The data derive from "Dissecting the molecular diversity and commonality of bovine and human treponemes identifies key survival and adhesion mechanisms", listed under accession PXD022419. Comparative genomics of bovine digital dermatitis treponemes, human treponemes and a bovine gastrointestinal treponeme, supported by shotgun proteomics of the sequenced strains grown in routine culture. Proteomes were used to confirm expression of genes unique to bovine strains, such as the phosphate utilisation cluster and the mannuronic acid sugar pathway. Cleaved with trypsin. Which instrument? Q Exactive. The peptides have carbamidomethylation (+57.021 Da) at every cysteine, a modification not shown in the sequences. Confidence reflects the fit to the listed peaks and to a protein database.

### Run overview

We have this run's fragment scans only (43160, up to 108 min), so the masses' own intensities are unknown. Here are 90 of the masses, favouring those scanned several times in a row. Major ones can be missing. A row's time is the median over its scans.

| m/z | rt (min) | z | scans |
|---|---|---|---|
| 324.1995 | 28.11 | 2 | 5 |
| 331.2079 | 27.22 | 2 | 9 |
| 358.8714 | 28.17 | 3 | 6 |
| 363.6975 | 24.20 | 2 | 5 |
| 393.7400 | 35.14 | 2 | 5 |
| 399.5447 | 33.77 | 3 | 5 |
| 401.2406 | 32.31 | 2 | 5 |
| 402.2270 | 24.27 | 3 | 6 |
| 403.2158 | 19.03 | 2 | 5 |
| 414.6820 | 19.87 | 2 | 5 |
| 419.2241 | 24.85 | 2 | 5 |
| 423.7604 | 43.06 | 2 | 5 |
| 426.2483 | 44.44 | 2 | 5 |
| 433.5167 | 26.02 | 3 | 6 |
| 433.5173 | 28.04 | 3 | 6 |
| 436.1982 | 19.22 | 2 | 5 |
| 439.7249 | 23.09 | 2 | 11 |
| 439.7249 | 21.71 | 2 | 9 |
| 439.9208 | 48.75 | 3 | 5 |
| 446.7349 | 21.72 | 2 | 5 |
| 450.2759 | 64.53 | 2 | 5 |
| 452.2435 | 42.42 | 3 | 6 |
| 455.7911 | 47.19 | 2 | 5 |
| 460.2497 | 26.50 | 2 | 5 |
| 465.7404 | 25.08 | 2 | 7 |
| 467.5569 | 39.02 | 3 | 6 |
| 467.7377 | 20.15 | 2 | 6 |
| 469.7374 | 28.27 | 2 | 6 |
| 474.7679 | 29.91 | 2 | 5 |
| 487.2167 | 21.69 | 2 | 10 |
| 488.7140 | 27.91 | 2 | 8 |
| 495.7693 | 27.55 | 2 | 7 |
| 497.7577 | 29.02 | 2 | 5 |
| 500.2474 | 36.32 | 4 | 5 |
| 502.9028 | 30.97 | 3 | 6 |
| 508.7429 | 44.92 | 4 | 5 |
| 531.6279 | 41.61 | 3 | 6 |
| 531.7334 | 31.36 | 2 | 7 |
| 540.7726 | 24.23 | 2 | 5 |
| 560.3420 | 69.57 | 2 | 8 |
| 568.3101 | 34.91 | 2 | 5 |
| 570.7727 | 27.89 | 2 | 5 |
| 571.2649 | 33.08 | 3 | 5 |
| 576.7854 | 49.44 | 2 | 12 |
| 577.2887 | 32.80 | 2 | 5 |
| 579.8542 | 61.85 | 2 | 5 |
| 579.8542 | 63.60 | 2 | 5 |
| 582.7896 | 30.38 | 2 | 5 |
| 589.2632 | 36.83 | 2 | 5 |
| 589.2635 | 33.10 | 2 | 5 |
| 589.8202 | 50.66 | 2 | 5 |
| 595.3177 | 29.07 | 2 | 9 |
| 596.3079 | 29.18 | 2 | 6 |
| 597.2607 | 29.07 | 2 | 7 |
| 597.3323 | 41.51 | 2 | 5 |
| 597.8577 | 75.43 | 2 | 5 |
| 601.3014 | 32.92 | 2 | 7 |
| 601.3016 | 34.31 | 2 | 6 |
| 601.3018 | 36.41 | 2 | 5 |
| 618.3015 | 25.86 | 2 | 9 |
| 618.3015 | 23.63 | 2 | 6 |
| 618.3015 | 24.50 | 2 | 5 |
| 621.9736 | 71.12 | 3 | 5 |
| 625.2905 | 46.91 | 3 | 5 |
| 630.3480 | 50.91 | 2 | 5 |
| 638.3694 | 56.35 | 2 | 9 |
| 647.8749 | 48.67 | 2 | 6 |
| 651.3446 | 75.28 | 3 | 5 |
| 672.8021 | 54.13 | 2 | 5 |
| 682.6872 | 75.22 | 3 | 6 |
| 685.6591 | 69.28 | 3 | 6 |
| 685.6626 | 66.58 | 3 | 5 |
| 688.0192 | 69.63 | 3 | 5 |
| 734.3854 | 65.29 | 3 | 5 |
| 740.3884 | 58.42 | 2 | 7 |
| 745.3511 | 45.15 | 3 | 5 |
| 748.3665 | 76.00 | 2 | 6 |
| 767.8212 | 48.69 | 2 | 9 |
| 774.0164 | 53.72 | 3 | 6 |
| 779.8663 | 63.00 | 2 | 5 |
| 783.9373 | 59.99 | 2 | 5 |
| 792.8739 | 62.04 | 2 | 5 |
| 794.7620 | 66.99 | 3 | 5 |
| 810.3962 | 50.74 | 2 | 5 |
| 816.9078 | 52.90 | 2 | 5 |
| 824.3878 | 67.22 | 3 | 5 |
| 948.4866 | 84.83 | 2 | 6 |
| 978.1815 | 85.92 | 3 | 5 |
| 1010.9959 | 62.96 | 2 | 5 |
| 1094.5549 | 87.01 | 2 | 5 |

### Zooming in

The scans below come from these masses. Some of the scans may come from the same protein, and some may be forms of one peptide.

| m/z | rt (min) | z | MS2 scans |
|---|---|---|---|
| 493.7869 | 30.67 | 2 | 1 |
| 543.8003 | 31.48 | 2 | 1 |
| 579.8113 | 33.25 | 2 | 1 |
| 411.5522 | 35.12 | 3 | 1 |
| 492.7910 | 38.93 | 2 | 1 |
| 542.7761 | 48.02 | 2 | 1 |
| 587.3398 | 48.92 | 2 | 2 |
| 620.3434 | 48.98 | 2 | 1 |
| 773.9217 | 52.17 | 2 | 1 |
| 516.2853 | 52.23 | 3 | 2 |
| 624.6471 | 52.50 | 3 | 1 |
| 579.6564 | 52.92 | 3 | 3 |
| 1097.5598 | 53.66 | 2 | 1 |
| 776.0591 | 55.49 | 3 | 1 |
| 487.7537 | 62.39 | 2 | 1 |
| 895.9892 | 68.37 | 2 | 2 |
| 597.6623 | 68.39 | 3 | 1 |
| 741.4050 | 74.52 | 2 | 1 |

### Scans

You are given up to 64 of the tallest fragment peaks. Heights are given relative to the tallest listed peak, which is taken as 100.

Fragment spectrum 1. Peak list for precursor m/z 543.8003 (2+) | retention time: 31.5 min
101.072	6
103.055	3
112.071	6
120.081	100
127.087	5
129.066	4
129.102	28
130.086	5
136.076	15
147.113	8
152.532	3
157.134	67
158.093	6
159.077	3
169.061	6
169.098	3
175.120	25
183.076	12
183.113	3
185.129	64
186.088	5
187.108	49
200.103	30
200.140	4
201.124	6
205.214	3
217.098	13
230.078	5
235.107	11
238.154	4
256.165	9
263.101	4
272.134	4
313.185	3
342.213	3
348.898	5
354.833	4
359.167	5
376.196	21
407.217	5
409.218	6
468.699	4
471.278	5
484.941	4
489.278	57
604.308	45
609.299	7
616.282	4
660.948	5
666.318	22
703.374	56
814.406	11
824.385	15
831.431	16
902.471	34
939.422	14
Possible peptides:
* ALAQVDISNR, very strong
Source protein: Small ribosomal subunit protein uS9 (rpsI, S5ZXS7, Treponema pedis)
Ion assignments:
- 101.072: imm(Q)
- 157.134: a2
- 158.093: y1-NH3
- 175.120: y1
- 183.113: internal-IS-H2O
- 185.129: b2
- 200.103: internal-AQ
- 201.124: internal-IS
- 238.154: b3-H2O
- 256.165: b3
- 272.134: y2-NH3
- 313.185: internal-LAQ
- 359.167: y3-NH3
- 376.196: y3
- 407.217: y7-H2O++
- 489.278: y4
- 604.308: y5
- 703.374: y6
- 814.406: y7-NH3
- 831.431: y7
- 902.471: y8
Probable second peptide in the scan: FDGTGAEFSR/2 at m/z 543.75, with b2 263.101, y3 409.218, y5 609.299, y6 666.318, y8 824.385, y9 939.422

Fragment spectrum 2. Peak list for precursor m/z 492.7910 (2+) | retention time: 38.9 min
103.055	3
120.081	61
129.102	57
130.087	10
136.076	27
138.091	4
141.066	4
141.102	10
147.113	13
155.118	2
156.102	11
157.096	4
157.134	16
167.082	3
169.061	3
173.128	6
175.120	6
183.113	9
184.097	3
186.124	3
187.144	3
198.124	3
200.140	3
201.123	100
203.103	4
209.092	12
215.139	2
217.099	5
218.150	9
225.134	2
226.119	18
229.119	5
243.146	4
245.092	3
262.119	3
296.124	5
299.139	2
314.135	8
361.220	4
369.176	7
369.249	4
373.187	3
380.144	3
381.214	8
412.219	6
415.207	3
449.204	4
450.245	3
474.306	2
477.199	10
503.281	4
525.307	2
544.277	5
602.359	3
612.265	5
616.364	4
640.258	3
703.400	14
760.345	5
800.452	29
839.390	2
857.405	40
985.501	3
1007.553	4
Possible peptides:
* ALPSINIEK, strong
Source protein: Uncharacterized protein (TPE_0327, S5ZXX2, Treponema pedis)
Ion assignments:
- 129.102: y1-H2O
- 130.087: y1-NH3
- 147.113: y1
- 157.134: a2
- 503.281: y4
- 616.364: y5
- 703.400: y6
- 800.452: y7
Probable second peptide in the scan: DLFNKPSEYYAK/3 at m/z 492.25, with y2 218.150, b2 229.119, y3 381.214, y4 544.277, y6 760.345, y7 857.405, y8 985.501

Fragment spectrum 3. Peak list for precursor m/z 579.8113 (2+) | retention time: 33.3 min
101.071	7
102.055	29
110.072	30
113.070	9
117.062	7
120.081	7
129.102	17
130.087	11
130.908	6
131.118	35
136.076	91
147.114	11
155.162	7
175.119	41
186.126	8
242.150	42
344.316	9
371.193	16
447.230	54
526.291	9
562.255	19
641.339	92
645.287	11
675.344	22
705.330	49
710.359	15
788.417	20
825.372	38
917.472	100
Possible peptides:
* LQEILDSANR, very strong
Source protein: ABC transporter ATP-binding protein (TPE_1412, S5ZMT3, Treponema pedis)
Ion assignments:
- 101.071: imm(Q)
- 102.055: imm(E)
- 175.119: y1
- 242.150: b2
- 371.193: b3
- 447.230: y4
- 562.255: y5
- 675.344: y6
- 917.472: y8

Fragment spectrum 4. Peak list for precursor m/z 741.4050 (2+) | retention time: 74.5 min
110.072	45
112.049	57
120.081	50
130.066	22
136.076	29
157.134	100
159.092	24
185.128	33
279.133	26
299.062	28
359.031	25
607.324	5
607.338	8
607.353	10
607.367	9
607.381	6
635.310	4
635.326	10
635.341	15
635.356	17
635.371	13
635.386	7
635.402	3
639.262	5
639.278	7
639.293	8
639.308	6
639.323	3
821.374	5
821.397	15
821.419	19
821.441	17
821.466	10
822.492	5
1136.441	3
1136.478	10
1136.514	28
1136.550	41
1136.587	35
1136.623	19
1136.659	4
Possible peptides: no peptide assigned

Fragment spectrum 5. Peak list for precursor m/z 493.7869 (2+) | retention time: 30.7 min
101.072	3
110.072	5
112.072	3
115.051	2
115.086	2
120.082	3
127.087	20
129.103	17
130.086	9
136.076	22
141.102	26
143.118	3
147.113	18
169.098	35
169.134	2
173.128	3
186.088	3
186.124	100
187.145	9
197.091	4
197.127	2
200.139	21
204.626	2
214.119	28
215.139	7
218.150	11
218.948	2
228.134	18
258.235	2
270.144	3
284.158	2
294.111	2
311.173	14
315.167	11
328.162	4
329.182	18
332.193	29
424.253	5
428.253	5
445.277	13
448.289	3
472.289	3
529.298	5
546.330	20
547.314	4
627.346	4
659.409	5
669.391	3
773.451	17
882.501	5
Possible peptides:
* NVNITLNAK, very strong
Source protein: Uncharacterized protein (TPE_0327, S5ZXX2, Treponema pedis)
Ion assignments:
- 129.103: y1-H2O
- 130.086: y1-NH3
- 147.113: y1
- 186.088: internal-NA
- 186.124: a2
- 187.145: internal-IT-CO
- 197.091: b2-NH3
- 197.127: internal-IT-H2O
- 200.139: y2-H2O
- 214.119: b2
- 215.139: internal-IT
- 218.150: y2
- 228.134: internal-NI
- 311.173: internal-NIT-H2O
- 315.167: y3-NH3
- 328.162: b3
- 329.182: internal-NIT
- 332.193: y3
- 428.253: y4-NH3
- 445.277: y4
- 529.298: y5-NH3
- 546.330: y5
- 659.409: y6
- 773.451: y7

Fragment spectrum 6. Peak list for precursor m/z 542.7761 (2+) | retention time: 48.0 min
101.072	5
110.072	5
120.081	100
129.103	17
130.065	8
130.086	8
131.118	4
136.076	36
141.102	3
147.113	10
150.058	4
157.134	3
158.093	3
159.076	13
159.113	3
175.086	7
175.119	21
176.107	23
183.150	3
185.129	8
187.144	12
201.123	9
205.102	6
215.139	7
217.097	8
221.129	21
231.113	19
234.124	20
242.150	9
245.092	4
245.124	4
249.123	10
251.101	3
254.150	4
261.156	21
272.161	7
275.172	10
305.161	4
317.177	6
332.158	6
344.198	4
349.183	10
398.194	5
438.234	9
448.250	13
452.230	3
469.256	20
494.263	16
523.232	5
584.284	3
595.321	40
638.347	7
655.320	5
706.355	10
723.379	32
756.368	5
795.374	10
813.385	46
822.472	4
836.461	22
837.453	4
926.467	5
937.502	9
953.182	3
Possible peptides:
* SALGTADFFR, very strong
Source protein: Peptidyl-tRNA hydrolase (pth, S5ZQ20, Treponema pedis)
Ion assignments:
- 120.081: imm(F)
- 158.093: y1-NH3
- 159.076: b2
- 175.119: y1
- 242.150: internal-ALG
- 254.150: b3-H2O
- 272.161: b3
- 305.161: y2-NH3
- 398.194: y7-H2O++
- 452.230: y3-NH3
- 469.256: y3
- 584.284: y4
- 655.320: y5
- 756.368: y6
- 795.374: y7-H2O
- 813.385: y7
- 926.467: y8
Probable second peptide in the scan: FTLQFVSSR/2 at m/z 542.80, with b2 249.123, y3 349.183, y4 448.250, y5 595.321, y6 723.379, y7 836.461

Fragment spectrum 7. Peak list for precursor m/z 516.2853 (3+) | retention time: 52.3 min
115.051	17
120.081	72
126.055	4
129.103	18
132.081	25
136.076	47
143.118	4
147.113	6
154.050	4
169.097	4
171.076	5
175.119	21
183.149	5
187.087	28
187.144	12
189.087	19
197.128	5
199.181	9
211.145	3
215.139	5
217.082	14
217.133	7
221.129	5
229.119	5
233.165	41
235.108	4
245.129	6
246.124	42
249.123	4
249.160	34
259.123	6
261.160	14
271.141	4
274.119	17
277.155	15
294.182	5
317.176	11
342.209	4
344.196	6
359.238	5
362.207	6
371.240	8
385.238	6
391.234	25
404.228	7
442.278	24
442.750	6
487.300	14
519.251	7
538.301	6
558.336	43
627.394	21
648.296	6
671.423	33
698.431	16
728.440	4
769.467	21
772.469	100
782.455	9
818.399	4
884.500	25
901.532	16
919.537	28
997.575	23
Possible peptides:
* SWYLIDAAGKPLGR, very strong
Source protein: Large ribosomal subunit protein uL13 (rplM, S6A7W0, Treponema pedis)
Ion assignments:
- 136.076: imm(Y)
- 175.119: y1
- 246.124: a2
- 274.119: b2
- 385.238: y8++
- 442.278: y4
- 442.750: y9++
- 627.394: y6
- 698.431: y7
- 769.467: y8
- 884.500: y9
- 997.575: y10
Probable second peptide in the scan: IFTLAQALR/2 at m/z 516.82, with b2 261.160, y3 359.238, b3 362.207, y4 487.300, y5 558.336, y6 671.423, y7 772.469, y8 919.537

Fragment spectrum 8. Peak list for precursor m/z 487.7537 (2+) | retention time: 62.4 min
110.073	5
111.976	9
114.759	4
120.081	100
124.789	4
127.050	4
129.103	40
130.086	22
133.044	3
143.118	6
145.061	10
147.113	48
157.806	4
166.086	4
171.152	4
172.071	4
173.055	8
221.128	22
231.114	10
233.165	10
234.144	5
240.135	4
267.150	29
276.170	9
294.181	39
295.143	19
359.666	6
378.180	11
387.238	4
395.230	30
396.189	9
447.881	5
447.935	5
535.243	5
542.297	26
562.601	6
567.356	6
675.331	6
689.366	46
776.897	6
Possible peptides:
* DGIFFTFK, very strong
Source protein: Uncharacterized protein (TPE_0327, S5ZXX2, Treponema pedis)
Ion assignments:
- 120.081: imm(F)
- 129.103: y1-H2O
- 130.086: y1-NH3
- 145.061: a2
- 147.113: y1
- 173.055: b2
- 267.150: internal-FF-CO
- 276.170: y2-H2O
- 294.181: y2
- 295.143: internal-FF
- 378.180: internal-FFT-H2O
- 395.230: y3
- 396.189: internal-FFT
- 542.297: y4
- 689.366: y5

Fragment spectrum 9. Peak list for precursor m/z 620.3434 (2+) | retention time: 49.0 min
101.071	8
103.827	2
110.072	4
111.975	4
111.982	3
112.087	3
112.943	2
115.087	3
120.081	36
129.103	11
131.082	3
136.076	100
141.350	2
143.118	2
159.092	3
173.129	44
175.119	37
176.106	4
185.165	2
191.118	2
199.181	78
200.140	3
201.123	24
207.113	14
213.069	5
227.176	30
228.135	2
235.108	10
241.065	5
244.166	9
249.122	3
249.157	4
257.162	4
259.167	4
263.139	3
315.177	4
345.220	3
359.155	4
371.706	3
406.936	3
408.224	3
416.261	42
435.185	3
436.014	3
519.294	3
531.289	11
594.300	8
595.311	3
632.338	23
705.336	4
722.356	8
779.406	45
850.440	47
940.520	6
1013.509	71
Possible peptides:
* LIYAFTDAAVR, very strong
Source protein: FAD/FMN-binding oxidoreductase (TPE_2430, S6A939, Treponema pedis)
Ion assignments:
- 112.087: imm(R-NH3)
- 120.081: imm(F)
- 136.076: imm(Y)
- 175.119: y1
- 199.181: a2
- 207.113: internal-YA-CO
- 227.176: b2
- 235.108: internal-YA
- 249.122: internal-FT
- 257.162: y2-NH3
- 345.220: y3
- 359.155: internal-TDAA
- 416.261: y4
- 435.185: internal-AFTD
- 531.289: y5
- 632.338: y6
- 779.406: y7
- 850.440: y8
- 1013.509: y9

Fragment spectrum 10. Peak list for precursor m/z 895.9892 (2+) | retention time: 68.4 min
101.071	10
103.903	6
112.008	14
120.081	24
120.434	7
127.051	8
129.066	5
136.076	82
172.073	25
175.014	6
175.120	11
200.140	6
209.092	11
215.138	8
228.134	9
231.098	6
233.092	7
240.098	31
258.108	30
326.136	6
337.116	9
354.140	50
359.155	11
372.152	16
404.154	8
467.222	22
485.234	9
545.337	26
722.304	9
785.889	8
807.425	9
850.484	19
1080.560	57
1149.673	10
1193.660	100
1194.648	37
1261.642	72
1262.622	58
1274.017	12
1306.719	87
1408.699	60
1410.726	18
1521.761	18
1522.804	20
Possible peptides:
* EQNLILTEYTALLNR, very strong
Source protein: Uncharacterized protein (TPE_0327, S5ZXX2, Treponema pedis)
Ion assignments:
- 101.071: imm(Q)
- 136.076: imm(Y)
- 175.120: y1
- 200.140: internal-NL-CO
- 215.138: internal-LT
- 228.134: internal-NL
- 231.098: internal-TE
- 240.098: b2-H2O
- 258.108: b2
- 354.140: b3-H2O
- 372.152: b3
- 467.222: b4-H2O
- 485.234: b4
- 850.484: y7
- 1080.560: y9
- 1193.660: y10
- 1306.719: y11

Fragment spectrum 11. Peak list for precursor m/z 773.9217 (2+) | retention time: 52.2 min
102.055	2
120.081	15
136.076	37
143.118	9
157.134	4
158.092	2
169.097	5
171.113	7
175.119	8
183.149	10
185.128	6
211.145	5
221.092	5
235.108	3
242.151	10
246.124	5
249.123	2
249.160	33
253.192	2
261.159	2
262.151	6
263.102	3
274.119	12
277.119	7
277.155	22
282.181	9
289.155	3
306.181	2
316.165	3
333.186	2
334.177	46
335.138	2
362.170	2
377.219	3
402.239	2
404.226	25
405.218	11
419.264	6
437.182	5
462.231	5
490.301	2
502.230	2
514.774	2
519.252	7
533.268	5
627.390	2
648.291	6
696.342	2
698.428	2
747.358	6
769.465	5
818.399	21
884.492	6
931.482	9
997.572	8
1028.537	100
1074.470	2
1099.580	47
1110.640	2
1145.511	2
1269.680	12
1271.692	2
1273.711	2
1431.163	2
Same neutral mass as scan 7, at another charge and at about the same time. Recurring here: that scan's b2, y1, y6, y7, y8, y9 and y10.
Possible peptides:
* SWYLIDAAGKPLGR, very strong
Source protein: Large ribosomal subunit protein uL13 (rplM, S6A7W0, Treponema pedis)
Ion assignments:
- 136.076: imm(Y)
- 158.092: y1-NH3
- 175.119: y1
- 246.124: a2
- 274.119: b2
- 437.182: b3
- 627.390: y6
- 698.428: y7
- 769.465: y8
- 884.492: y9
- 997.572: y10
- 1273.711: y12

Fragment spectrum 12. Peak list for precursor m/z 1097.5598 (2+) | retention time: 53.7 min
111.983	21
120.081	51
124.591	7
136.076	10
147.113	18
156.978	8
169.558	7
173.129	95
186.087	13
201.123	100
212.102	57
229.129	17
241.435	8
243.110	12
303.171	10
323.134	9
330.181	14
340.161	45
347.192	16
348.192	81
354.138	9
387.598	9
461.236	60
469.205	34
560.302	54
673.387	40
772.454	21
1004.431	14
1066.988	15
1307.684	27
Possible peptides:
* TVFAPNQETGDYVVIVNAEK, strong
Source protein: Large ribosomal subunit protein uL13 (rplM, S6A7W0, Treponema pedis)
Ion assignments:
- 120.081: imm(F)
- 136.076: imm(Y)
- 147.113: y1
- 173.129: a2
- 186.087: internal-NA
- 201.123: b2
- 212.102: internal-PN
- 243.110: internal-NQ
- 330.181: b3-H2O
- 340.161: internal-PNQ
- 347.192: y3
- 348.192: b3
- 461.236: y4
- 469.205: internal-PNQE
- 560.302: y5
- 673.387: y6
- 772.454: y7
- 1307.684: y12

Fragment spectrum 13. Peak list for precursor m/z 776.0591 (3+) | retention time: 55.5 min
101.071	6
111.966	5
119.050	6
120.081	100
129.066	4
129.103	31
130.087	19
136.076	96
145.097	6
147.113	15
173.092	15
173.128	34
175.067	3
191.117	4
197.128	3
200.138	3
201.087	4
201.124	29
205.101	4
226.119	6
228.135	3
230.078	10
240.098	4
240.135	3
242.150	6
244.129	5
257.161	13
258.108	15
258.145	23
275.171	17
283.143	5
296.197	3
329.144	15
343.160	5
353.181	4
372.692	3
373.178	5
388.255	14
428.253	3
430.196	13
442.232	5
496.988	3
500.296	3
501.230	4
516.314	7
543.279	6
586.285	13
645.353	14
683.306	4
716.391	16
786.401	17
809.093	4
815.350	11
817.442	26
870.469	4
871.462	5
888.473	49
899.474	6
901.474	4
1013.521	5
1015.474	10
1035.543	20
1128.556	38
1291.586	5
Possible peptides:
* LSINDKDINDYFATAEQIQK, very strong
Source protein: Small ribosomal subunit protein uS9 (rpsI, S5ZXS7, Treponema pedis)
Ion assignments:
- 101.071: imm(Q)
- 120.081: imm(F)
- 129.103: y1-H2O
- 130.087: y1-NH3
- 136.076: imm(Y)
- 145.097: internal-AT-CO
- 147.113: y1
- 173.092: internal-AT
- 173.128: a2
- 200.138: internal-IN-CO
- 201.087: internal-AE
- 201.124: b2
- 228.135: internal-IN
- 230.078: internal-ND
- 240.098: internal-EQ-H2O
- 242.150: internal-QI
- 244.129: internal-DK
- 257.161: y2-H2O
- 258.108: internal-EQ
- 258.145: y2-NH3
- 275.171: y2
- 296.197: b3-H2O
- 329.144: internal-AEQ
- 343.160: internal-IND
- 388.255: y3
- 428.253: b4
- 430.196: internal-SIND
- 442.232: internal-AEQI
- 516.314: y4
- 543.279: b5
- 645.353: y5
- 716.391: y6
- 786.401: b7
- 817.442: y7
- 870.469: y8-H2O
- 871.462: y8-NH3
- 888.473: y8
- 899.474: b8
- 1013.521: b9
- 1035.543: y9
- 1128.556: b10

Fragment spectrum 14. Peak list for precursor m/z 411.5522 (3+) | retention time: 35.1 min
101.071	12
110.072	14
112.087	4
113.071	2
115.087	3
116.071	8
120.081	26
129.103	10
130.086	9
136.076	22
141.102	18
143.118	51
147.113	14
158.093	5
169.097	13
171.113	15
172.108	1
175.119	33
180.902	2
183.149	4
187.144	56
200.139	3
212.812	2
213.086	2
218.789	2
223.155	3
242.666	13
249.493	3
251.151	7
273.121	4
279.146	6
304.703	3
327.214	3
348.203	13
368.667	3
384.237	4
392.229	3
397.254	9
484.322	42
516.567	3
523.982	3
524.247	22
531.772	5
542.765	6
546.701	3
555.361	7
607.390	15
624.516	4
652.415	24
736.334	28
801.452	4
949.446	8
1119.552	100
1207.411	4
Possible peptides:
* IGIGRPDFSDR, very strong
Source protein: Peptidyl-tRNA hydrolase (pth, S5ZQ20, Treponema pedis)
Ion assignments:
- 112.087: imm(R-NH3)
- 120.081: imm(F)
- 143.118: a2
- 158.093: y1-NH3
- 171.113: b2
- 175.119: y1
- 213.086: internal-PD
- 273.121: y2-NH3
- 327.214: internal-IGR
- 368.667: y6++
- 384.237: internal-GIGR
- 524.247: y4
- 531.772: y9++
- 736.334: y6
- 949.446: y8
- 1119.552: y10

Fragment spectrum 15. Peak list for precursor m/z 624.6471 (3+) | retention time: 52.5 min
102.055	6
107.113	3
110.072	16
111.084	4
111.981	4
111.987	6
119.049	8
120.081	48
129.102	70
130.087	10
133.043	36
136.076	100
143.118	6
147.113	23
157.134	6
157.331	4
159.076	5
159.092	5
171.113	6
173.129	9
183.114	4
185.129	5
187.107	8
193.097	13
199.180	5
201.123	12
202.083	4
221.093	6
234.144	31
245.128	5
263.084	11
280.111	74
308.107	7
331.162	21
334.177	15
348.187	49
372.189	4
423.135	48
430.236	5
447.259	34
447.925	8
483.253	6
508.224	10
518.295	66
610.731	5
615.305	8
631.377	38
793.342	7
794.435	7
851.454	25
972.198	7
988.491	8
Possible peptides:
* CFDIKEEVGYLAVNSK, very strong
Source protein: Uncharacterized protein (TPE_0327, S5ZXX2, Treponema pedis)
Ion assignments:
- 102.055: imm(E)
- 120.081: imm(F)
- 129.102: y1-H2O
- 130.087: y1-NH3
- 133.043: a1
- 136.076: imm(Y)
- 143.118: internal-AV-CO
- 147.113: y1
- 157.134: internal-LA-CO
- 171.113: internal-AV
- 185.129: internal-LA
- 193.097: internal-GY-CO
- 202.083: internal-NS
- 221.093: internal-GY
- 234.144: y2
- 280.111: a2
- 308.107: b2
- 331.162: y3-NH3
- 334.177: internal-GYL
- 348.187: y3
- 372.189: internal-AVNS
- 423.135: b3
- 430.236: y4-NH3
- 447.259: y4
- 518.295: y5
- 631.377: y6
- 793.342: b6
- 794.435: y7
- 851.454: y8

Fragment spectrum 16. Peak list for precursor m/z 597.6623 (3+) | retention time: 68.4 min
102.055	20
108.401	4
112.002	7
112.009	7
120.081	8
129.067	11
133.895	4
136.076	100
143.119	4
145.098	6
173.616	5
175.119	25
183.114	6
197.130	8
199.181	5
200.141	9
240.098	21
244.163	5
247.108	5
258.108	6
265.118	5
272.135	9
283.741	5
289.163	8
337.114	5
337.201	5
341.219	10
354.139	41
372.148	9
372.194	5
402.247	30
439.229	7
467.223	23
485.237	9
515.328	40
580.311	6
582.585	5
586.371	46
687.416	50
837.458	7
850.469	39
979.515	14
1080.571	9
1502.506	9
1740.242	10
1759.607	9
Same neutral mass as scan 10, in a different charge state and at about the same time. The peaks in common include scan 10's b2, b3, b4, y1, y7 and y9.
Possible peptides:
* EQNLILTEYTALLNR, very strong
Source protein: Uncharacterized protein (TPE_0327, S5ZXX2, Treponema pedis)
Ion assignments:
- 102.055: a1
- 136.076: imm(Y)
- 175.119: y1
- 240.098: b2-H2O
- 247.108: internal-YT-H2O
- 258.108: b2
- 265.118: internal-YT
- 272.135: y2-NH3
- 289.163: y2
- 341.219: internal-NLI
- 354.139: b3-H2O
- 372.148: b3
- 402.247: y3
- 467.223: b4-H2O
- 485.237: b4
- 515.328: y4
- 580.311: b5-H2O
- 586.371: y5
- 687.416: y6
- 850.469: y7
- 979.515: y8
- 1080.571: y9

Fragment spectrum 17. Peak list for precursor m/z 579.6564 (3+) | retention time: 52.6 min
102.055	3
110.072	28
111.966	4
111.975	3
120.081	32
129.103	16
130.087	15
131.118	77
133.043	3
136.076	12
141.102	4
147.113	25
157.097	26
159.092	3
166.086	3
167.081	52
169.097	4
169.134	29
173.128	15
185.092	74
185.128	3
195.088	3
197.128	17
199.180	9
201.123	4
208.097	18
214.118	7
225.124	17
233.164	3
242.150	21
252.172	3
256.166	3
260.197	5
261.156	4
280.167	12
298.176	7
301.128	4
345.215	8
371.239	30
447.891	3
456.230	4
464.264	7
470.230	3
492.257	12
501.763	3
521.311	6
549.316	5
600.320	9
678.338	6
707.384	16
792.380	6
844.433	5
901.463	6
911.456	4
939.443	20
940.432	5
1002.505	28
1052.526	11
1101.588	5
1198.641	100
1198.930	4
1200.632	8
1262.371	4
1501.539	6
Possible peptides:
* LQPSIPVTGHWNFIK, very strong
Source protein: Uncharacterized protein (TPE_0327, S5ZXX2, Treponema pedis)
Ion assignments:
- 110.072: imm(H)
- 120.081: imm(F)
- 129.103: y1-H2O
- 130.087: y1-NH3
- 147.113: y1
- 159.092: imm(W)
- 225.124: b2-NH3
- 242.150: b2
- 260.197: y2
- 261.156: y4++
- 280.167: internal-PSI-H2O
- 298.176: internal-PSI
- 492.257: internal-PVTGH
- 501.763: y8++
- 521.311: y4
- 600.320: b11-NH3++
- 678.338: internal-PVTGHW
- 707.384: y5
- 844.433: y6
- 901.463: y7
- 1002.505: y8
- 1101.588: y9
- 1198.641: y10

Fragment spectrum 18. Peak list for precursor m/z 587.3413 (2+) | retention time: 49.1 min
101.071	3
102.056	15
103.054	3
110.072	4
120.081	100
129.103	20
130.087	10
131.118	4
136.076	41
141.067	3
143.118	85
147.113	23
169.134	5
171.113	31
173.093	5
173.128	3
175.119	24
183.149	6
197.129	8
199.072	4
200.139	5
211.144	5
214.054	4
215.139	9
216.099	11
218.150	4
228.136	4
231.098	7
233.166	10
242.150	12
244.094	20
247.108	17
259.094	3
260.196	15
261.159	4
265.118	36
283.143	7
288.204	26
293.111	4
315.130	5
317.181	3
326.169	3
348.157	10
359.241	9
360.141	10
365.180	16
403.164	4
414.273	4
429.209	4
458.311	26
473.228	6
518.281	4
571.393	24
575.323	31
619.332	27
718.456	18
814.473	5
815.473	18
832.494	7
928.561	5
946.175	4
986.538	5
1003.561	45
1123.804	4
Possible peptides:
* AVGNNFIVALR, very strong
Source protein: FAD/FMN-binding oxidoreductase (TPE_2430, S6A939, Treponema pedis)
Ion assignments:
- 120.081: imm(F)
- 143.118: a2
- 171.113: b2
- 175.119: y1
- 200.139: a3
- 228.136: b3
- 233.166: internal-FI-CO
- 261.159: internal-FI
- 288.204: y2
- 359.241: y3
- 458.311: y4
- 571.393: y5
- 718.456: y6
- 815.473: y7-NH3
- 832.494: y7
- 986.538: y9-NH3
- 1003.561: y9

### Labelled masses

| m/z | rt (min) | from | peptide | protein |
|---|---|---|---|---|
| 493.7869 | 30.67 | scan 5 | NVNITLNAK | Uncharacterized protein (S5ZXX2) |
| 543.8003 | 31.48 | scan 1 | ALAQVDISNR | rpsI |
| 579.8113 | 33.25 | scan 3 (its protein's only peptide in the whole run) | LQEILDSANR | ABC transporter ATP-binding protein (S5ZMT3) (rests on one peptide) |
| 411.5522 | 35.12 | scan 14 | IGIGRPDFSDR | pth |
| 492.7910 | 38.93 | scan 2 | ALPSINIEK | Uncharacterized protein (S5ZXX2) |
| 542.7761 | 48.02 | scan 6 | SALGTADFFR | pth |
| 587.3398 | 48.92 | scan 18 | AVGNNFIVALR | FAD/FMN-binding oxidoreductase (S6A939) |
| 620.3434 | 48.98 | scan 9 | LIYAFTDAAVR | FAD/FMN-binding oxidoreductase (S6A939) |
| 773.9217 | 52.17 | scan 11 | SWYLIDAAGKPLGR | rplM |
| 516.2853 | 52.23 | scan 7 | SWYLIDAAGKPLGR | rplM |
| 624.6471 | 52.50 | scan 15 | CFDIKEEVGYLAVNSK | Uncharacterized protein (S5ZXX2) |
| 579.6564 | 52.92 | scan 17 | LQPSIPVTGHWNFIK | Uncharacterized protein (S5ZXX2) |
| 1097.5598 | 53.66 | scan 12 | TVFAPNQETGDYVVIVNAEK | rplM |
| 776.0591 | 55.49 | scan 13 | LSINDKDINDYFATAEQIQK | rpsI |
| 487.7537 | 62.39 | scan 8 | DGIFFTFK | Uncharacterized protein (S5ZXX2) |
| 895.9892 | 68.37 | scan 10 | EQNLILTEYTALLNR | Uncharacterized protein (S5ZXX2) |
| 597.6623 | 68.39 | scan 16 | EQNLILTEYTALLNR | Uncharacterized protein (S5ZXX2) |
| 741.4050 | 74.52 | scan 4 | no label | - |

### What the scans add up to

- Scans 1 and 13: 2 peptides of Small ribosomal subunit protein uS9 (rpsI, S5ZXS7, Treponema pedis). These scans cover residues 27-46 and 85-94 of its 129 residues.
- Scans 2, 5, 8, 10, 15, 16 and 17: 6 peptides of Uncharacterized protein (TPE_0327, S5ZXX2, Treponema pedis). These scans cover residues 25-39, 92-107, 110-124, 158-165 and 174-191 of its 223 residues.
- Scans 6 and 14: 2 peptides of Peptidyl-tRNA hydrolase (pth, S5ZQ20, Treponema pedis). These scans cover residues 122-131 and 134-144 of its 203 residues.
- Scans 7, 11 and 12: 2 peptides of Large ribosomal subunit protein uL13 (rplM, S6A7W0, Treponema pedis). These scans cover residues 14-27 and 42-61 of its 142 residues.
- Scans 9 and 18: 2 peptides of FAD/FMN-binding oxidoreductase (TPE_2430, S6A939, Treponema pedis). These scans cover residues 119-129 and 185-195 of its 313 residues.